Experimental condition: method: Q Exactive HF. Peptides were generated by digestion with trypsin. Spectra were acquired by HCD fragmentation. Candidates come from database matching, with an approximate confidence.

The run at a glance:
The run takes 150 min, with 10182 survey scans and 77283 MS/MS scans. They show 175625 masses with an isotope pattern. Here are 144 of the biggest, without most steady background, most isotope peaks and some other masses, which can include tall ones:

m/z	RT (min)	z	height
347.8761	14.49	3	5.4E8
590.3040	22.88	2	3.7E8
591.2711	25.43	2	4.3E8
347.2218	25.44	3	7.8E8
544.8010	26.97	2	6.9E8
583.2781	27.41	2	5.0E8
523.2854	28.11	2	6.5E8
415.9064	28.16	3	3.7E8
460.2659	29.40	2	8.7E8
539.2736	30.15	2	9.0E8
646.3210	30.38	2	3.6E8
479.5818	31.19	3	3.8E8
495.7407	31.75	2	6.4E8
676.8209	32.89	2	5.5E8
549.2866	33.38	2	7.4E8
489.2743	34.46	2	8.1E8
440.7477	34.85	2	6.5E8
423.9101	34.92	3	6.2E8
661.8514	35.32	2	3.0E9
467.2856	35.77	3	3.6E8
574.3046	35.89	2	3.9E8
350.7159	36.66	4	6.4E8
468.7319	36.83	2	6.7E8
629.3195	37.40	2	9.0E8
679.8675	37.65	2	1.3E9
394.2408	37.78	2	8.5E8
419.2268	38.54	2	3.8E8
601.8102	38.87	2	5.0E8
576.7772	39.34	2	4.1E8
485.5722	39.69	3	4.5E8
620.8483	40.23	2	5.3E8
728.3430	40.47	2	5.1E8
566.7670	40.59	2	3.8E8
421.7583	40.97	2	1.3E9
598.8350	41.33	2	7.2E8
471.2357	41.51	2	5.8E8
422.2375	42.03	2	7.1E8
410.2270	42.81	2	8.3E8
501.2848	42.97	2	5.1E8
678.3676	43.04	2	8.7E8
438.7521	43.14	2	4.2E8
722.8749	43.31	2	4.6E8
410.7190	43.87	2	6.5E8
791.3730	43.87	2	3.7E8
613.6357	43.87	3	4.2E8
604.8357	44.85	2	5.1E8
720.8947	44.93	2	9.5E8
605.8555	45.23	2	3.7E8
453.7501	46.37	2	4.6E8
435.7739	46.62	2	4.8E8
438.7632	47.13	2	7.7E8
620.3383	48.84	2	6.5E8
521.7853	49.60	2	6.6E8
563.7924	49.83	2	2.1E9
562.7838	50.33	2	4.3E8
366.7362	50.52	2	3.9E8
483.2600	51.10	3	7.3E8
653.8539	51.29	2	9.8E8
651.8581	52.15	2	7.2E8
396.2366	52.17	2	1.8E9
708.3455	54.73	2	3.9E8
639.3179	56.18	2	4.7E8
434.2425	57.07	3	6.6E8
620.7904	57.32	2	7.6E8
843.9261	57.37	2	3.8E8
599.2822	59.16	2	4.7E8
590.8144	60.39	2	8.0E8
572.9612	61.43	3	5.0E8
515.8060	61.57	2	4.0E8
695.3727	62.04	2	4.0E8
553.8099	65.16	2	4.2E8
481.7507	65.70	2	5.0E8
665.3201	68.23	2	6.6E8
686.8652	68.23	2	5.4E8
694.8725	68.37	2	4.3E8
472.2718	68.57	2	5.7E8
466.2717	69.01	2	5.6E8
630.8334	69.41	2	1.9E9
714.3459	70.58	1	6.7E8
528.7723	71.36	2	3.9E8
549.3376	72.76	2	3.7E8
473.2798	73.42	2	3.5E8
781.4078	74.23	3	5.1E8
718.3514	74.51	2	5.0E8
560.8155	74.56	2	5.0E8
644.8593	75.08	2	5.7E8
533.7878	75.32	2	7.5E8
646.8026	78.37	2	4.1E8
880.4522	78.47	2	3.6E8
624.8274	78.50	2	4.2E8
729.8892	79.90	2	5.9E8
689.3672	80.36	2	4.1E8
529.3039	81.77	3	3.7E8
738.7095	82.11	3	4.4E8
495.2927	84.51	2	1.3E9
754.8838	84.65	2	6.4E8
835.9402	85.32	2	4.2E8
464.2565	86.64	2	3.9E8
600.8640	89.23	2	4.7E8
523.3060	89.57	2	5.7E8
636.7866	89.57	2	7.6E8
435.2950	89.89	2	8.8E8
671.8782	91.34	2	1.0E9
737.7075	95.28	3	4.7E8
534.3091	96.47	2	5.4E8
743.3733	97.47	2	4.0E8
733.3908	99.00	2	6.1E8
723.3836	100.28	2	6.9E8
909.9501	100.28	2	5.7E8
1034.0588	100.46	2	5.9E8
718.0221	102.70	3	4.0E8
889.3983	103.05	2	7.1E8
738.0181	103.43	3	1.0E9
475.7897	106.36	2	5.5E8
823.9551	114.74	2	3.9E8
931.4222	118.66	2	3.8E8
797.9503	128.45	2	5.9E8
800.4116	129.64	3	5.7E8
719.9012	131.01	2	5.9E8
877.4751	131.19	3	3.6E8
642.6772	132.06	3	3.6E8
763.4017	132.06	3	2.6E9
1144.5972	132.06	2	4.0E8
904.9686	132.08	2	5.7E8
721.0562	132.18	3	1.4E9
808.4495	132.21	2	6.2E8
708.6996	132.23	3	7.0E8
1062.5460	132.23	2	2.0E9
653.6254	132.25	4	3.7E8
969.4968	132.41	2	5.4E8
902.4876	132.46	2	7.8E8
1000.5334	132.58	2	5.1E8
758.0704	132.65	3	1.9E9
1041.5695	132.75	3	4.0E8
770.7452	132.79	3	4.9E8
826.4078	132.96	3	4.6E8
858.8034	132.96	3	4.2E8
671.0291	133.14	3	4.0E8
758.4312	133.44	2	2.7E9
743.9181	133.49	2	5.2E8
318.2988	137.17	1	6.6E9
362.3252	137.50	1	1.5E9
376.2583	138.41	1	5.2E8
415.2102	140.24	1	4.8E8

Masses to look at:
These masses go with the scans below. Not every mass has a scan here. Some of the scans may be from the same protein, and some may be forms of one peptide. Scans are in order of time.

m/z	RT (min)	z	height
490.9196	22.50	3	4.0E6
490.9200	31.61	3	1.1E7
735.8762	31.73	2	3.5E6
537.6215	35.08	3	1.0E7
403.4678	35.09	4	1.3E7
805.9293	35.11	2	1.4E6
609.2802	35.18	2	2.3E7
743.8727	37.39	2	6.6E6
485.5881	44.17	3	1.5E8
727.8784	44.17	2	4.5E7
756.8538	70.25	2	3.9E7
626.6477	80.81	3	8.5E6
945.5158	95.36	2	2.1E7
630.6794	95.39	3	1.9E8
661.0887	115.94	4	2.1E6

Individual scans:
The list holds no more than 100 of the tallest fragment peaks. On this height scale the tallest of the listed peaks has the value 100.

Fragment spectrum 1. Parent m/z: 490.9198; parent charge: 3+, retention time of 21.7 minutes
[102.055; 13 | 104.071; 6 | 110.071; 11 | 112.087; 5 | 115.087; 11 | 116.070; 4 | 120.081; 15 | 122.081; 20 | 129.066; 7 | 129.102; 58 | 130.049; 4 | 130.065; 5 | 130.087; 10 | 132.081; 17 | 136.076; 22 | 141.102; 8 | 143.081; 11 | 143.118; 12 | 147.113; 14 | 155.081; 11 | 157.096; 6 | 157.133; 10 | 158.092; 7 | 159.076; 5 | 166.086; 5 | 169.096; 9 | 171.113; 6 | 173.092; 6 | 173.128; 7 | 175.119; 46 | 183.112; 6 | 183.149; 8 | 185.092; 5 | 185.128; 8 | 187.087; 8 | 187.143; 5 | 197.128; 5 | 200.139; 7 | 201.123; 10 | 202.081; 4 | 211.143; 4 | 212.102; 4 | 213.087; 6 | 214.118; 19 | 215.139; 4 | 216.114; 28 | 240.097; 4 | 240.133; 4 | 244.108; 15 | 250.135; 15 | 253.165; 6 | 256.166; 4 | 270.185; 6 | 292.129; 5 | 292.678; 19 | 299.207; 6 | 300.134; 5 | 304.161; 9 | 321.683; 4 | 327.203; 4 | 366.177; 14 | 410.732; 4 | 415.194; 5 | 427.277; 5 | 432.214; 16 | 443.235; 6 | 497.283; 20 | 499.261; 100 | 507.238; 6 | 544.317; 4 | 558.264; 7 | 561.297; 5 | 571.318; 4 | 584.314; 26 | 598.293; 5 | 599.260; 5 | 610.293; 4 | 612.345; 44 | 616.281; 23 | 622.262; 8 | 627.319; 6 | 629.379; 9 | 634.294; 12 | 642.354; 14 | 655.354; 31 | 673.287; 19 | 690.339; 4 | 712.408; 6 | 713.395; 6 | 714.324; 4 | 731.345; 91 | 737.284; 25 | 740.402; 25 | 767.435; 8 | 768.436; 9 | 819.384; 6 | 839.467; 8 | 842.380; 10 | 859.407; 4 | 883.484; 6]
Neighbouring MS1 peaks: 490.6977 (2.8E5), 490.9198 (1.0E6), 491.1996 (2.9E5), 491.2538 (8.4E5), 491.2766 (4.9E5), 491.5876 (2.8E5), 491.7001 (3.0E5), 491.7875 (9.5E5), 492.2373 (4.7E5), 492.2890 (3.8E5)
Putative peptide: IRNDIQPW(+15.99)QER
Probability: 0.75
Lower-ranked matches: other (confidence 0.25)
Peak identities: 102.055 Imm-E | 112.087 Imm-R-NH3 | 158.092 y1-NH3 | 175.119 y1 | 250.135 b4 2+ | 253.165 b2-NH3 | 304.161 y2 | 366.177 y5 2+ | 415.194 y3-NH3 | 432.214 y3 | 499.261 b4 | 612.345 b5 | 616.281 y4-H2O | 634.294 y4 | 712.408 a6 | 714.324 y5-NH3 | 731.345 y5 | 740.402 b6 | 842.380 y6-NH3 | 859.407 y6

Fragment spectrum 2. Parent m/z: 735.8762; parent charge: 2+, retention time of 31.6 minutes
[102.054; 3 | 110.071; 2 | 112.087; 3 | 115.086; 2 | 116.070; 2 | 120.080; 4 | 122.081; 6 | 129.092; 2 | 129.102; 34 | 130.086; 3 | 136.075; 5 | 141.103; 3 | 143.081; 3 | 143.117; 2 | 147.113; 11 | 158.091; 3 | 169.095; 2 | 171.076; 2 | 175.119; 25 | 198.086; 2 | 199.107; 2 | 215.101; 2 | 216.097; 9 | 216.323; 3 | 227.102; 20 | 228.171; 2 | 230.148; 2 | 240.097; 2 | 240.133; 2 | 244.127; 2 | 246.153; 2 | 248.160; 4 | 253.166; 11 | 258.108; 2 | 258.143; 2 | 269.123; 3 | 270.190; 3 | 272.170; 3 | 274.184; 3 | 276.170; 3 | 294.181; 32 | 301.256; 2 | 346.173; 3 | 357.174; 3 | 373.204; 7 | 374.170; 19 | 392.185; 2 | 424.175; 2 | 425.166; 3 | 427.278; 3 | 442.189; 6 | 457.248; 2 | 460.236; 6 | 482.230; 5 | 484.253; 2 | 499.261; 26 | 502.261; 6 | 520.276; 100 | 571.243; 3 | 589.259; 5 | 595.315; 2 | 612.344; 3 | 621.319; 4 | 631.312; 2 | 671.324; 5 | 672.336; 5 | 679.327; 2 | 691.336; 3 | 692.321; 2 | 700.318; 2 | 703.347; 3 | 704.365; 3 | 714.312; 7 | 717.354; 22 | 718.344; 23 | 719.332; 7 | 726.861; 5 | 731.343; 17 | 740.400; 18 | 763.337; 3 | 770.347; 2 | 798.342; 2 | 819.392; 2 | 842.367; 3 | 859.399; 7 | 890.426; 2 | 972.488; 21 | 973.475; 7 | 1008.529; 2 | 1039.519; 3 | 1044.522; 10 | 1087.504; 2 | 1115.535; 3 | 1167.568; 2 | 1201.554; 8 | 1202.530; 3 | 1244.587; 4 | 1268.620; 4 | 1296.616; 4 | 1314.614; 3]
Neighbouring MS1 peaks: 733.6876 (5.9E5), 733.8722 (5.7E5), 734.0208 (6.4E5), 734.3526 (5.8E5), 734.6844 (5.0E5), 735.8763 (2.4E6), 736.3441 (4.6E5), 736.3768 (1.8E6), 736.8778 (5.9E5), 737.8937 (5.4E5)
Putative peptide: IRNDIQPW(+15.99)QER
Probability: 0.60
Lower-ranked matches: IRNDIQP(+15.99)WQER (confidence 0.10); other (confidence 0.30)
Peak identities (first sequence): 102.054 Imm-E | 112.087 Imm-R-NH3 | 158.091 y1-NH3 | 175.119 y1 | 240.097 QE-H2O internal | 253.166 b2-NH3 | 258.108 QE internal | 270.190 b2 | 357.174 y5-H2O 2+ | 482.230 b4-NH3 | 499.261 b4 | 520.276 b8 2+ | 595.315 b5-NH3 | 612.344 b5 | 679.327 y10 2+ | 714.312 y5-NH3 | 726.861 parent-H2O 2+ | 731.343 y5 | 740.400 b6 | 842.367 y6-NH3 | 859.399 y6 | 972.488 y7 | 1039.519 b8 | 1087.504 y8 | 1167.568 b9 | 1201.554 y9 | 1296.616 b10

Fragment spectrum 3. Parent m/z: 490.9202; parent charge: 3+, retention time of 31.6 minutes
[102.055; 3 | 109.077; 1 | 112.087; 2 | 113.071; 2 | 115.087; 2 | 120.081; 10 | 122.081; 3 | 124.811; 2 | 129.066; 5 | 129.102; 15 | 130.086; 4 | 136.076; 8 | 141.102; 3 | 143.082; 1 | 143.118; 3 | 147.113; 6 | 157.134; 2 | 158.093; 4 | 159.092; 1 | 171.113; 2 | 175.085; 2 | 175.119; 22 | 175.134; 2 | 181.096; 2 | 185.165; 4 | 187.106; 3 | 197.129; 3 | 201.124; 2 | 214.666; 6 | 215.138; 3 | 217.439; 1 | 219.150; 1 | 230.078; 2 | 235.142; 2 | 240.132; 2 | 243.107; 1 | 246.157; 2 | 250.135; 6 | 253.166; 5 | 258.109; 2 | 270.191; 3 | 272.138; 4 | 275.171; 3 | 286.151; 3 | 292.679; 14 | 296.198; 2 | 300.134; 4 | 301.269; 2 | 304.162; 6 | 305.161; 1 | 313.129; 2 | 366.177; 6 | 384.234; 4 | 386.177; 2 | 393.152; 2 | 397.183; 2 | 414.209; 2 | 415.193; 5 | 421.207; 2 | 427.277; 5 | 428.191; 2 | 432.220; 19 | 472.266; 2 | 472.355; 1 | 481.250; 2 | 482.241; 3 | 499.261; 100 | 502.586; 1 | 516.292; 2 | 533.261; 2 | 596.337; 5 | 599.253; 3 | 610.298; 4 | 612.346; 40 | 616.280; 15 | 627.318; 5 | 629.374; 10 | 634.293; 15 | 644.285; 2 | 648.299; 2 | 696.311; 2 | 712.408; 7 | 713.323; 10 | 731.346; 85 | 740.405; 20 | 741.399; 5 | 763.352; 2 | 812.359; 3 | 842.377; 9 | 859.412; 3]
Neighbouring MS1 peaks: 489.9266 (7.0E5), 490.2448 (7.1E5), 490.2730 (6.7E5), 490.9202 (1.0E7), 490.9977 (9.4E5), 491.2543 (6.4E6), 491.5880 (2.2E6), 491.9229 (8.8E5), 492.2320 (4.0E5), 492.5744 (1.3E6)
Putative peptide: IRNDIQPW(+15.99)QER
Probability: 0.75
Lower-ranked matches: other (confidence 0.25)
Peak identities: 102.055 Imm-E | 112.087 Imm-R-NH3 | 158.093 y1-NH3 | 159.092 Imm-W | 175.119 y1 | 230.078 ND internal | 250.135 b4 2+ | 253.166 b2-NH3 | 258.109 QE internal | 270.191 b2 | 272.138 PW(+15.99)-CO internal | 286.151 y2-H2O | 300.134 PW(+15.99) internal | 304.162 y2 | 366.177 y5 2+ | 384.234 b3 | 386.177 RND internal | 414.209 y3-H2O | 415.193 y3-NH3 | 428.191 QPW(+15.99) internal | 432.220 y3 | 481.250 b4-H2O | 499.261 b4 | 612.346 b5 | 616.280 y4-H2O | 634.293 y4 | 712.408 a6 | 731.346 y5 | 740.405 b6 | 842.377 y6-NH3 | 859.412 y6

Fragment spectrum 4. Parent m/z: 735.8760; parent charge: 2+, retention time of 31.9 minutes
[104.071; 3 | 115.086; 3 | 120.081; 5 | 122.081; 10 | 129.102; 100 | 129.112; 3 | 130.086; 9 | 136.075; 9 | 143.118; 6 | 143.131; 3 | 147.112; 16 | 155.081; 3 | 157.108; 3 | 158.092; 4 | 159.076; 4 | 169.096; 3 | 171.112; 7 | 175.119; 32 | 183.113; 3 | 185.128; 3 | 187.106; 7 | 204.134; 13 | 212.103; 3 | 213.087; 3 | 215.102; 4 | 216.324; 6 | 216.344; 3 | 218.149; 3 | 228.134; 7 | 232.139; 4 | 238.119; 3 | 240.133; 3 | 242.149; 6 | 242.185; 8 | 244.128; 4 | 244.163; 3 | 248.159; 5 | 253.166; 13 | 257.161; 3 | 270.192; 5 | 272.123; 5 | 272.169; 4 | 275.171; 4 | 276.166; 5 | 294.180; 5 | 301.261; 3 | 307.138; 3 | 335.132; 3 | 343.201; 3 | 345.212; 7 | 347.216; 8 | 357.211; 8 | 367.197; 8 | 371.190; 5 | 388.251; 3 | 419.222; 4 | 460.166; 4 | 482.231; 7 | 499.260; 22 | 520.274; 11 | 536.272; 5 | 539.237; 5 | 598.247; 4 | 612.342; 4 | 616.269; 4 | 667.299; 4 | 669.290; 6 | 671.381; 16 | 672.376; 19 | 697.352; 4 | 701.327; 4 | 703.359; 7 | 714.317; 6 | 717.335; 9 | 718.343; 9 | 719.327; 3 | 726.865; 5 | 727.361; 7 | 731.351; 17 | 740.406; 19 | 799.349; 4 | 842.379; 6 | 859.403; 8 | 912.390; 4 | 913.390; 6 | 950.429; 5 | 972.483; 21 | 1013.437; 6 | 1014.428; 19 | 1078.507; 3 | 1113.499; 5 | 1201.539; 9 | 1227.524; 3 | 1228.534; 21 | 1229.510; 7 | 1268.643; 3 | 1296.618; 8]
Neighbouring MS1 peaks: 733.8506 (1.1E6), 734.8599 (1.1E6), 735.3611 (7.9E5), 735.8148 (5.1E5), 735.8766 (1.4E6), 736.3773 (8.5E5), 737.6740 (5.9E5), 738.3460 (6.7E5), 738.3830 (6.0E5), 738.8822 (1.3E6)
Putative peptide: IRNDIQPW(+15.99)QER
Probability: 0.60
Lower-ranked matches: IRNDIQP(+15.99)WQER (confidence 0.10); other (confidence 0.30)
Peak identities (first sequence): 129.112 Imm-R | 157.108 y1-H2O | 158.092 y1-NH3 | 175.119 y1 | 253.166 b2-NH3 | 270.192 b2 | 482.231 b4-NH3 | 499.260 b4 | 520.274 b8 2+ | 612.342 b5 | 714.317 y5-NH3 | 726.865 parent-H2O 2+ | 727.361 parent-NH3 2+ | 731.351 y5 | 740.406 b6 | 842.379 y6-NH3 | 859.403 y6 | 972.483 y7 | 1201.539 y9 | 1268.643 a10 | 1296.618 b10

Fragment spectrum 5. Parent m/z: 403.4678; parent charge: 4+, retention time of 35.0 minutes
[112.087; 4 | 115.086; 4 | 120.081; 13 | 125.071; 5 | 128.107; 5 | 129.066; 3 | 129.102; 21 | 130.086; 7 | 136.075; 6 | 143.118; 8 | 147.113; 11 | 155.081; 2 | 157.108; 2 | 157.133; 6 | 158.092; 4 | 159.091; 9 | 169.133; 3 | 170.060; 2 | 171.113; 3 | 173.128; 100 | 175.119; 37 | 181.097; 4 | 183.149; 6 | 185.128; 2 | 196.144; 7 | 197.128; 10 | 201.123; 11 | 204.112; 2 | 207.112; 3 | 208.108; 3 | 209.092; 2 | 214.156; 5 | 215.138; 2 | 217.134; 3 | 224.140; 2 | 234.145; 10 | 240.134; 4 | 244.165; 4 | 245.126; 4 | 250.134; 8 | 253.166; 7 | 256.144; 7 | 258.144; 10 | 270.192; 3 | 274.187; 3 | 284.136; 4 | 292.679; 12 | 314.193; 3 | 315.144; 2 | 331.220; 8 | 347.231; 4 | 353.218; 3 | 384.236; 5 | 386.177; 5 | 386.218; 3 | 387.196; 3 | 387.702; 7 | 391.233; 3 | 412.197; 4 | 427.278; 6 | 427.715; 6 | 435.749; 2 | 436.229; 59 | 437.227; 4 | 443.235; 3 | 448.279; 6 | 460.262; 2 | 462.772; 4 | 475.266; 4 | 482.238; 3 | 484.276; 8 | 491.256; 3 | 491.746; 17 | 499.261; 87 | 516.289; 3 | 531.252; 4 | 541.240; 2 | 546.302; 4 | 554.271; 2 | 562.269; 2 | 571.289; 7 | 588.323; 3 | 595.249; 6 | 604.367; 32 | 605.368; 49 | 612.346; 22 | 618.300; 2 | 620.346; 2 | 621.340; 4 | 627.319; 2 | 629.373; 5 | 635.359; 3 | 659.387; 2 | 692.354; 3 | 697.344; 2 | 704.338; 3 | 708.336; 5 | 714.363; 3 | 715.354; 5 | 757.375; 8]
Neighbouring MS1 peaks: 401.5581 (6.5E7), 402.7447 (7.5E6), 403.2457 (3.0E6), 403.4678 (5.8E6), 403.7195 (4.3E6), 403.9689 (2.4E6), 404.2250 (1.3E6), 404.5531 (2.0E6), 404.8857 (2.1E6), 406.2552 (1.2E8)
Putative peptide: IRNDIQPWQERR
Probability: 0.99
Peak identities: 112.087 Imm-R-NH3 | 157.108 y1-H2O | 158.092 y1-NH3 | 159.091 Imm-W | 175.119 y1 | 250.134 b4 2+ | 253.166 b2-NH3 | 270.192 b2 | 314.193 y2-NH3 | 331.220 y2 | 384.236 b3 | 386.177 RND internal | 387.702 y5 2+ | 412.197 QPW internal | 427.715 y6-NH3 2+ | 436.229 y6 2+ | 443.235 y3-NH3 | 460.262 y3 | 482.238 b4-NH3 | 491.256 y7-H2O 2+ | 491.746 y7-NH3 2+ | 499.261 b4 | 541.240 PWQE internal | 571.289 y4-NH3 | 588.323 y4 | 612.346 b5 | 697.344 PWQER internal | 757.375 y5-NH3

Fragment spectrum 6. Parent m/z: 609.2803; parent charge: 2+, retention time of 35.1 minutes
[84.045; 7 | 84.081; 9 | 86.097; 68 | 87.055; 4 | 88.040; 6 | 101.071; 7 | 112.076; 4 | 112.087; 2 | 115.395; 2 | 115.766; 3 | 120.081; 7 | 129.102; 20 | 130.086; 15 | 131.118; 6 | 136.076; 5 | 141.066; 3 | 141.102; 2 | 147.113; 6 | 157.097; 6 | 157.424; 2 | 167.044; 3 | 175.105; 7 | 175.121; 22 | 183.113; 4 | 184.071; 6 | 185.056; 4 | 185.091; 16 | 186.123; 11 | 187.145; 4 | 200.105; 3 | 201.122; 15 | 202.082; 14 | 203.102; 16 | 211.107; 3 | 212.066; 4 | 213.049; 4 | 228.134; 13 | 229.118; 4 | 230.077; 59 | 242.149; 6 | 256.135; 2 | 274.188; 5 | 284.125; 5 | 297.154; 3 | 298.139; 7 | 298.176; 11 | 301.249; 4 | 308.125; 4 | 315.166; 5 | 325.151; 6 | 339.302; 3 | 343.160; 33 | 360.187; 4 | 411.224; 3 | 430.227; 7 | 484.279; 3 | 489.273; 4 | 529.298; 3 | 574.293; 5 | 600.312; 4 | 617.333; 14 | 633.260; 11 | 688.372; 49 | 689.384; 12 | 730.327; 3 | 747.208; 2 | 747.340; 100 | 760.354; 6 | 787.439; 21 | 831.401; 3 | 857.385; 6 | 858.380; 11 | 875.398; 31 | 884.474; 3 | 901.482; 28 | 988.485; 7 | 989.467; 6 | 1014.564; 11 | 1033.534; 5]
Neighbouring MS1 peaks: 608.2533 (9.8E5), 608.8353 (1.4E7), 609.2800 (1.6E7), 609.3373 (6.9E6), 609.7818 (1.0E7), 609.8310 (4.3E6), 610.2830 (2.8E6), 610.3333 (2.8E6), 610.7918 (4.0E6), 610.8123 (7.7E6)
Putative peptide: NDIQPW(+31.99)QER
Probability: 0.85
Lower-ranked matches: other (confidence 0.15)
Peak identities: 84.045 Imm-E-H2O | 86.097 Imm-L/I | 87.055 a1 | 88.040 Imm-D | 101.071 Imm-Q | 112.087 Imm-R-NH3 | 175.121 y1 | 201.122 DI-CO internal | 202.082 a2 | 212.066 b2-H2O | 213.049 b2-NH3 | 229.118 DI internal | 230.077 b2 | 242.149 IQ internal | 315.166 a3 | 325.151 b3-H2O | 343.160 b3 | 633.260 y4-NH3 | 747.340 y5 | 857.385 y6-H2O | 858.380 y6-NH3 | 875.398 y6 | 988.485 y7

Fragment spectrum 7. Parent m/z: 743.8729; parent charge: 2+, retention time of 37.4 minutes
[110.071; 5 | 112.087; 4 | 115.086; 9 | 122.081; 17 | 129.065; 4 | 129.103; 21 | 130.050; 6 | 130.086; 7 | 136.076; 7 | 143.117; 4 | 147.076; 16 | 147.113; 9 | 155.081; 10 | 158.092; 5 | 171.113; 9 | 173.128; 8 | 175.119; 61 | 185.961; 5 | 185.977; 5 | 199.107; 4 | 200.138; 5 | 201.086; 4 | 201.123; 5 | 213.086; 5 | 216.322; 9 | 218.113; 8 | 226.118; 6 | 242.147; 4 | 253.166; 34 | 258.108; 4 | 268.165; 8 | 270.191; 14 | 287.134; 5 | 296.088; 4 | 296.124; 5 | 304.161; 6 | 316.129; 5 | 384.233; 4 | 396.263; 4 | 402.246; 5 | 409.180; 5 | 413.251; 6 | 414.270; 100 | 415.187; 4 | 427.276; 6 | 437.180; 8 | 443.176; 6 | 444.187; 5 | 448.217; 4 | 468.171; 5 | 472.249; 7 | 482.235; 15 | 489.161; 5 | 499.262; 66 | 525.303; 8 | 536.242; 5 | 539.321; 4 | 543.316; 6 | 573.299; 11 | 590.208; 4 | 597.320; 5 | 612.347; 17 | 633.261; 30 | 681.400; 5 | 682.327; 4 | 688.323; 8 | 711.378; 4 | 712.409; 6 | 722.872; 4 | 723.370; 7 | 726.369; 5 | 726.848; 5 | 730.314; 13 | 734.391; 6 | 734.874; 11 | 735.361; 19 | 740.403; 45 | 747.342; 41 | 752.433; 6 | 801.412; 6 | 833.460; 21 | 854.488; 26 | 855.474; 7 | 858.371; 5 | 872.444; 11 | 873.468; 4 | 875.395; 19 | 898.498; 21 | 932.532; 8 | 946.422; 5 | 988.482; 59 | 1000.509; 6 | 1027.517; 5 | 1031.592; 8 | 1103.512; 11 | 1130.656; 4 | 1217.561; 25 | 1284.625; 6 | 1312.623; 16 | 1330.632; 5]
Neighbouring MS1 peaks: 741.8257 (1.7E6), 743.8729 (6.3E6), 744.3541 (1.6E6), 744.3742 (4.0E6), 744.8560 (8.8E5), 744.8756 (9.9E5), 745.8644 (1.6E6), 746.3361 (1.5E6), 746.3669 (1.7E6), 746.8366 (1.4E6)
Compared with scan 6, this peptide measures about 269.19 Da heavier. Recurring here: scan 6's y1, y5, y6 and y7. Shifted by that mass: that scan's b2 to 499.262 (b4 here), b3 to 612.347 (b5 here).
Putative peptide: IRNDIQPW(+31.99)QER
Probability: 0.90
Peak identities: 112.087 Imm-R-NH3 | 158.092 y1-NH3 | 175.119 y1 | 226.118 QP internal | 253.166 b2-NH3 | 258.108 QE internal | 270.191 b2 | 287.134 y2-NH3 | 304.161 y2 | 316.129 PW(+31.99) internal | 384.233 b3 | 415.187 y3-NH3 | 444.187 QPW(+31.99) internal | 482.235 b4-NH3 | 499.262 b4 | 612.347 b5 | 633.261 y4-NH3 | 712.409 a6 | 723.370 b6-NH3 | 730.314 y5-NH3 | 734.874 parent-H2O 2+ | 735.361 parent-NH3 2+ | 740.403 b6 | 747.342 y5 | 858.371 y6-NH3 | 875.395 y6 | 988.482 y7 | 1103.512 y8 | 1217.561 y9 | 1284.625 a10 | 1312.623 b10

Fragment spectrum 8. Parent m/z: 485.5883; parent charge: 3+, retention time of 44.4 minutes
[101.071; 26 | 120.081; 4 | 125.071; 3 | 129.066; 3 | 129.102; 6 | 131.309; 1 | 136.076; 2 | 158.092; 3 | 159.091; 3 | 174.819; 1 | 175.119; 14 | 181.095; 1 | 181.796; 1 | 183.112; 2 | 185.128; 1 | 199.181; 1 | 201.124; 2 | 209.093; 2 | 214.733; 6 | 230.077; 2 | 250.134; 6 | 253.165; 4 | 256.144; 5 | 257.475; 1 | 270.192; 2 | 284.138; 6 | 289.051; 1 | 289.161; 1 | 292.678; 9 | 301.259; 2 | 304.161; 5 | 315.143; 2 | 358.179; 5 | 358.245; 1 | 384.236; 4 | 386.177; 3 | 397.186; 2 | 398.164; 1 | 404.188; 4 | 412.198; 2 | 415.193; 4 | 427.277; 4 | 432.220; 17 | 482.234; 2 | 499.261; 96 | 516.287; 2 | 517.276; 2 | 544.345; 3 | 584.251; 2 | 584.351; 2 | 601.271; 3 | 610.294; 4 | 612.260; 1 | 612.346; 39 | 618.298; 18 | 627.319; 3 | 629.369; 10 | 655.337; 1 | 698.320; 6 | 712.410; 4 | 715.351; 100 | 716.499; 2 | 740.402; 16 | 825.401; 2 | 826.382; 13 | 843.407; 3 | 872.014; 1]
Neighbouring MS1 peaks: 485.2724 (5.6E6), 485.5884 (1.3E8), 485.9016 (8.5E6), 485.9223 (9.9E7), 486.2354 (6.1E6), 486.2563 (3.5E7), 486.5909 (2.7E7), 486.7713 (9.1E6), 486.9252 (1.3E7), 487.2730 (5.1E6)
Relative to scan 7, the neutral mass is about 31.99 Da lighter. The peaks in common include scan 7's b2, b3, b4, b5, b6, y1 and y2. Moved by the same mass: that scan's y5 to 715.351, y6 to 843.407.
Putative peptide: IRNDIQPWQER
Probability: 0.99
Peak identities: 101.071 Imm-Q | 158.092 y1-NH3 | 159.091 Imm-W | 175.119 y1 | 230.077 ND internal | 250.134 b4 2+ | 253.165 b2-NH3 | 256.144 PW-CO internal | 270.192 b2 | 284.138 PW internal | 304.161 y2 | 315.143 WQ internal | 358.179 y5 2+ | 384.236 b3 | 386.177 RND internal | 412.198 QPW internal | 415.193 y3-NH3 | 432.220 y3 | 482.234 b4-NH3 | 499.261 b4 | 584.351 a5 | 601.271 y4-NH3 | 612.346 b5 | 618.298 y4 | 698.320 y5-NH3 | 712.410 a6 | 715.351 y5 | 740.402 b6 | 825.401 y6-H2O | 826.382 y6-NH3 | 843.407 y6

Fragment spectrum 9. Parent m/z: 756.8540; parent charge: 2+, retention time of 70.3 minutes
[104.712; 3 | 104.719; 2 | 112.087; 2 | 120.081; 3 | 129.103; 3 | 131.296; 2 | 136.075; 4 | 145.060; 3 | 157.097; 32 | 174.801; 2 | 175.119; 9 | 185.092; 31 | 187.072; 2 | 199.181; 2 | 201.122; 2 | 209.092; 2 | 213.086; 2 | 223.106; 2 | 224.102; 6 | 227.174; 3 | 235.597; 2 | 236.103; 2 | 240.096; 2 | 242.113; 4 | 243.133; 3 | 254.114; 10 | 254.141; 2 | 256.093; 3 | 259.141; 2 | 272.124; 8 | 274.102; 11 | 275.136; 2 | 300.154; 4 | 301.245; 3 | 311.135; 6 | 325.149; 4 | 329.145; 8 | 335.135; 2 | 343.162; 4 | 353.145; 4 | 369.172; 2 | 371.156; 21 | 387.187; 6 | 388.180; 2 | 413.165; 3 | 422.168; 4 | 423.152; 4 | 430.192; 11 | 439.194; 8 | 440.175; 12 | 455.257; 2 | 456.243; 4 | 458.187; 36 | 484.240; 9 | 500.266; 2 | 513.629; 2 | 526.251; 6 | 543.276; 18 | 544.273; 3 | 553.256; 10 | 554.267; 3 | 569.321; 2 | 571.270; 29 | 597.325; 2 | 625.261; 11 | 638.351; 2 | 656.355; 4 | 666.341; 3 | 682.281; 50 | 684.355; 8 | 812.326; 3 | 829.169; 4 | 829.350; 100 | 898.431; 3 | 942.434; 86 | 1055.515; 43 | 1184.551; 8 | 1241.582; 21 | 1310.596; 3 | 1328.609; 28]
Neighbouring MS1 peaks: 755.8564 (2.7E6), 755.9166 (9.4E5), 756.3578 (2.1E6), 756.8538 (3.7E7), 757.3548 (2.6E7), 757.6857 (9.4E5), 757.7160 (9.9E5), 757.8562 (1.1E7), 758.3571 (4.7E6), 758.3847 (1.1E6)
Putative peptide: SPSGEIIFGGETM(+31.99)R
Probability: 0.90
Peak identities: 112.087 Imm-R-NH3 | 120.081 Imm-F | 145.060 SG internal | 157.097 a2 | 175.119 y1 | 185.092 b2 | 187.072 GE internal | 199.181 II-CO internal | 224.102 PSG-H2O internal | 227.174 II internal | 242.113 PSG internal | 243.133 EI internal | 254.114 b3-H2O | 256.093 SGE-H2O internal | 272.124 b3 | 274.102 SGE internal | 300.154 GEI internal | 311.135 b4-H2O | 329.145 b4 | 371.156 PSGE internal | 387.187 SGEI internal | 422.168 y3-NH3 | 430.192 a5 | 439.194 y3 | 440.175 b5-H2O | 458.187 b5 | 484.240 PSGEI internal | 543.276 a6 | 553.256 b6-H2O | 571.270 b6 | 597.325 PSGEII internal | 625.261 y5 | 656.355 a7 | 666.341 b7-H2O | 682.281 y6 | 684.355 b7 | 812.326 y7-NH3 | 829.350 y7 | 942.434 y8 | 1055.515 y9 | 1184.551 y10 | 1241.582 y11 | 1310.596 y12-H2O | 1328.609 y12

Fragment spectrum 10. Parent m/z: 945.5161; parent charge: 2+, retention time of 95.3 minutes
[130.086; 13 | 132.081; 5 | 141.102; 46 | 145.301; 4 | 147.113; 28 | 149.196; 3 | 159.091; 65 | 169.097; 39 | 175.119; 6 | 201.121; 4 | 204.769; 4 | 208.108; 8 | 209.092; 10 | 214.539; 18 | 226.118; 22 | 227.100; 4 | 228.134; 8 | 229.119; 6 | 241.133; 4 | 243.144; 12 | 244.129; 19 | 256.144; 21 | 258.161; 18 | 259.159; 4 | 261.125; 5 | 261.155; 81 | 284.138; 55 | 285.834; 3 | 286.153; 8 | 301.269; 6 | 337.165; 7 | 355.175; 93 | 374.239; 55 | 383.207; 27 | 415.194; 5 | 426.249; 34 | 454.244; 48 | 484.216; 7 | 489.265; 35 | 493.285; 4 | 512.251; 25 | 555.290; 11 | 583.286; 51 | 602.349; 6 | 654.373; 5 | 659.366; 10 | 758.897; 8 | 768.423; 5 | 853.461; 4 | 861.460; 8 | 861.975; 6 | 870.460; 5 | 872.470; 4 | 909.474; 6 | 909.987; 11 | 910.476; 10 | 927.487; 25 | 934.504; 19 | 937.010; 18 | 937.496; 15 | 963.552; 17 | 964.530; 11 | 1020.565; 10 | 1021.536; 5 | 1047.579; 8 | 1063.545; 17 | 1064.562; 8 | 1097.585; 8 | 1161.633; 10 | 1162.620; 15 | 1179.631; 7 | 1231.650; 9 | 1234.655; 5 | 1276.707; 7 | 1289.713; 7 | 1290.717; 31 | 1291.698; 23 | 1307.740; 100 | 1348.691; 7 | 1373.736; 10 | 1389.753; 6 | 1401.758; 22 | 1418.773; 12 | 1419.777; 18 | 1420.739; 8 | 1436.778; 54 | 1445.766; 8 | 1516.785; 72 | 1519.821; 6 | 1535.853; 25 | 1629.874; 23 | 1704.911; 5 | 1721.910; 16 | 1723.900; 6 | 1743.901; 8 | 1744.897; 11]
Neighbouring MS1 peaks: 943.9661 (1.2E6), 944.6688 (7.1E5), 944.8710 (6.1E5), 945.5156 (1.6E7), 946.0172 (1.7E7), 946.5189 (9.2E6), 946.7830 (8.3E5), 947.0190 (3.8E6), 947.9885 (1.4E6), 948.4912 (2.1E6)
Putative peptide: APWVEPLR(+14.02)GPNGLDLNK
Probability: 0.90
Peak identities: 130.086 y1-NH3 | 141.102 a2 | 147.113 y1 | 159.091 Imm-W | 169.097 b2 | 201.121 VE-CO internal | 209.092 EP-H2O internal | 227.100 EP internal | 228.134 LN internal | 229.119 VE internal | 243.144 y2-H2O | 244.129 y2-NH3 | 256.144 PW-CO internal | 258.161 WV-CO internal | 261.155 y2 | 284.138 PW internal | 286.153 WV internal | 337.165 b3-H2O | 355.175 b3 | 374.239 y3 | 383.207 PWV internal | 415.194 WVE internal | 426.249 a4 | 454.244 b4 | 489.265 y4 | 512.251 PWVE internal | 555.290 a5 | 583.286 b5 | 602.349 y5 | 654.373 y12 2+ | 659.366 y6 | 758.897 b14 2+ | 768.423 y14 2+ | 861.460 y15 2+ | 870.460 y8 | 872.470 b16 2+ | 909.474 y9-H2O | 909.987 y16 2+ | 927.487 y9 | 937.010 parent-NH3 2+ | 1020.565 b9 | 1231.650 b11 | 1289.713 y12-H2O | 1290.717 y12-NH3 | 1307.740 y12 | 1401.758 b13 | 1418.773 y13-H2O | 1419.777 y13-H2O M+1 | 1436.778 y13 | 1516.785 b14 | 1535.853 y14 | 1629.874 b15 | 1704.911 y15-NH3 | 1721.910 y15 | 1743.901 b16 | 1744.897 b16 M+1

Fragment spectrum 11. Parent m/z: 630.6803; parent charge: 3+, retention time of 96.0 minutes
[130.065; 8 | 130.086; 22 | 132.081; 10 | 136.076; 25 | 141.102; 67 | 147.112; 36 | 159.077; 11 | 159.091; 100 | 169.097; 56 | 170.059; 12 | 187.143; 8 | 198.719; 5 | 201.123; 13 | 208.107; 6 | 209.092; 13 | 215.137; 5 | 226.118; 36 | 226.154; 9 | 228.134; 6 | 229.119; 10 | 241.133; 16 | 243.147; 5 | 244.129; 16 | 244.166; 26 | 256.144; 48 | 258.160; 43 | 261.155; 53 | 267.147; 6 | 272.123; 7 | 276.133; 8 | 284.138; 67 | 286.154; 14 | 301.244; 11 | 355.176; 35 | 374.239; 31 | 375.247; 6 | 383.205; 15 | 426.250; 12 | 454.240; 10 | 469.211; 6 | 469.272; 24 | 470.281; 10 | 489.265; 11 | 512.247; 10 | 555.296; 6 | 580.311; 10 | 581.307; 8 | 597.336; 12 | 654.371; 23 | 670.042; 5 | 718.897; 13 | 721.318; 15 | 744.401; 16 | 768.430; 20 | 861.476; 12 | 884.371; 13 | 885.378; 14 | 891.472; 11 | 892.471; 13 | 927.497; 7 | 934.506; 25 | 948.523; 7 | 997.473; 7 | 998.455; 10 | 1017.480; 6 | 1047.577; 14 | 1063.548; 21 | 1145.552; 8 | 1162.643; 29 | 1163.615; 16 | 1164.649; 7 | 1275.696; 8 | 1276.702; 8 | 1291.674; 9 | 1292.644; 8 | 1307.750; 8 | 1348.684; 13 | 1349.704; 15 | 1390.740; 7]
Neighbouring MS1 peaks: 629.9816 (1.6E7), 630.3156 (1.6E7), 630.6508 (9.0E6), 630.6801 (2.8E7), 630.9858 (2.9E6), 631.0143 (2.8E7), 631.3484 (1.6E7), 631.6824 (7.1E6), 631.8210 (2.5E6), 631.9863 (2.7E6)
The same neutral mass as scan 10, at another charge. Shared peaks include scan 10's y1, y2, y3, y4, y12, y12 2+, y14 2+ and y15 2+.
Putative peptide: APWVEPLR(+14.02)GPNGLDLNK
Probability: 0.80
Lower-ranked matches: other (confidence 0.20)
Peak identities: 130.086 y1-NH3 | 141.102 a2 | 147.112 y1 | 159.091 Imm-W | 169.097 b2 | 243.147 y2-H2O | 244.129 y2-NH3 | 261.155 y2 | 355.176 b3 | 374.239 y3 | 383.205 PWV internal | 426.250 a4 | 454.240 b4 | 489.265 y4 | 512.247 PWVE internal | 597.336 y11-NH3 2+ | 654.371 y12 2+ | 718.897 y13 2+ | 768.430 y14 2+ | 861.476 y15 2+ | 1307.750 y12

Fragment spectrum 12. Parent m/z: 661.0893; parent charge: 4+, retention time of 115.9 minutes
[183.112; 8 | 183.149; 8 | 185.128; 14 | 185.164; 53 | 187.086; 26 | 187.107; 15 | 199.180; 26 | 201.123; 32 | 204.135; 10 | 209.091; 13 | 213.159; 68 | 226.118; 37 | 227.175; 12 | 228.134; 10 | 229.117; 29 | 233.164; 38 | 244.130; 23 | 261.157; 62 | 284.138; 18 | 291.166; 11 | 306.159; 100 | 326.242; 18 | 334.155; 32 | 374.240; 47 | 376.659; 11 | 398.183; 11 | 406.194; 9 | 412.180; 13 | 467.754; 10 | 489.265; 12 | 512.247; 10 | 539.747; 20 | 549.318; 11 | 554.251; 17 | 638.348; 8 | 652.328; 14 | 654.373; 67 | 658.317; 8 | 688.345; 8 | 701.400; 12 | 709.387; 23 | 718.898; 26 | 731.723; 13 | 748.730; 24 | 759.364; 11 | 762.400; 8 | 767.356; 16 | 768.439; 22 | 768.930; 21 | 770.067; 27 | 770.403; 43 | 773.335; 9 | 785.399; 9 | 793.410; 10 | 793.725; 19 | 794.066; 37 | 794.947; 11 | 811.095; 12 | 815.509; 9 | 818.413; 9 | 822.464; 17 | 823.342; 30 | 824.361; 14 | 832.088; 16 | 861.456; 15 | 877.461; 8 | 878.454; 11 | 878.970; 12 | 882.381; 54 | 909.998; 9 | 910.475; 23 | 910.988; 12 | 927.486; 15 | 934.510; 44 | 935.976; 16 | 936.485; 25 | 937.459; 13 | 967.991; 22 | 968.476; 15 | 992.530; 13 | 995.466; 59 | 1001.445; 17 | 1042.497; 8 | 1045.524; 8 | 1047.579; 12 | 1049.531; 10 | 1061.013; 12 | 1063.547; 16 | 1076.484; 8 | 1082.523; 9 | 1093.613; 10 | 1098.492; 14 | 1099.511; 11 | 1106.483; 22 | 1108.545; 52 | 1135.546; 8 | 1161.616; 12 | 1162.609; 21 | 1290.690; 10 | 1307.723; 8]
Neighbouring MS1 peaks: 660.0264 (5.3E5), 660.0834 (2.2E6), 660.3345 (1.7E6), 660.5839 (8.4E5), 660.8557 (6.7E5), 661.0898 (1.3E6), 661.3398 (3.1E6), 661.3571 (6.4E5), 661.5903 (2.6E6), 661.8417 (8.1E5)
Compared with scan 10, the neutral mass is about 751.31 Da heavier. Recurring here: scan 10's y3, y4, y9, y12, y12 2+, y14 2+, y15 2+ and y16 2+. Moved by the same mass: scan 10's b3 to 1106.483 (b8 here).
Putative peptide: FWDM(+15.99)RAPWVEPLR(+14.02)GPNGLDLNK
Probability: 0.75
Lower-ranked matches: other (confidence 0.25)
Peak identities: 244.130 y2-NH3 | 261.157 y2 | 306.159 a2 | 334.155 b2 | 374.240 y3 | 376.659 b5 2+ | 412.180 b6 2+ | 489.265 y4 | 512.247 PWVE internal | 654.373 y12 2+ | 718.898 y13 2+ | 731.723 y19 3+ | 768.439 y14 2+ | 770.067 y20 3+ | 770.403 y20 3+ M+1 | 823.342 b6 | 832.088 y21 3+ | 861.456 y15 2+ | 909.998 y16 2+ | 910.475 y9-NH3 | 927.486 y9 | 1106.483 b8 | 1307.723 y12

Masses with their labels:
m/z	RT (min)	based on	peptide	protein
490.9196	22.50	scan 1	IRNDIQPW(+15.99)QER (uncertain)	psbC, if the peptide is right
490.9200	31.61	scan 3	IRNDIQPW(+15.99)QER (uncertain)	psbC, if the peptide is right
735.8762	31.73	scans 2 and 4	IRNDIQPW(+15.99)QER (uncertain)	psbC, if the peptide is right
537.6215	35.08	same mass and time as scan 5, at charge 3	IRNDIQPWQERR	psbC
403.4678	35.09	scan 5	IRNDIQPWQERR	psbC
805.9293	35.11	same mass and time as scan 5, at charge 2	IRNDIQPWQERR	psbC
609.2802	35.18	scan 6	NDIQPW(+31.99)QER	psbC
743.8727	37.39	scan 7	IRNDIQPW(+31.99)QER	psbC
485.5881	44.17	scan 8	IRNDIQPWQER	psbC
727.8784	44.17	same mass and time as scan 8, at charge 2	IRNDIQPWQER	psbC
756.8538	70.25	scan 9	SPSGEIIFGGETM(+31.99)R	psbC
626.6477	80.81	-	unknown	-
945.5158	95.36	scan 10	APWVEPLR(+14.02)GPNGLDLNK	psbC
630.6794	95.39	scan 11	APWVEPLR(+14.02)GPNGLDLNK (uncertain)	psbC, if the peptide is right
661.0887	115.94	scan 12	FWDM(+15.99)RAPWVEPLR(+14.02)GPNGLDLNK (uncertain)	psbC, if the peptide is right

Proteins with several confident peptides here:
- Scans 5, 6, 7, 8, 9 and 10: 5 peptides of Photosystem II CP43 reaction center protein (psbC, G9FIC1, Phaeocystis antarctica). These scans cover residues 342-355 and 361-389 of its 471 residues. Scans 1, 2, 3, 4, 11 and 12 may belong here too.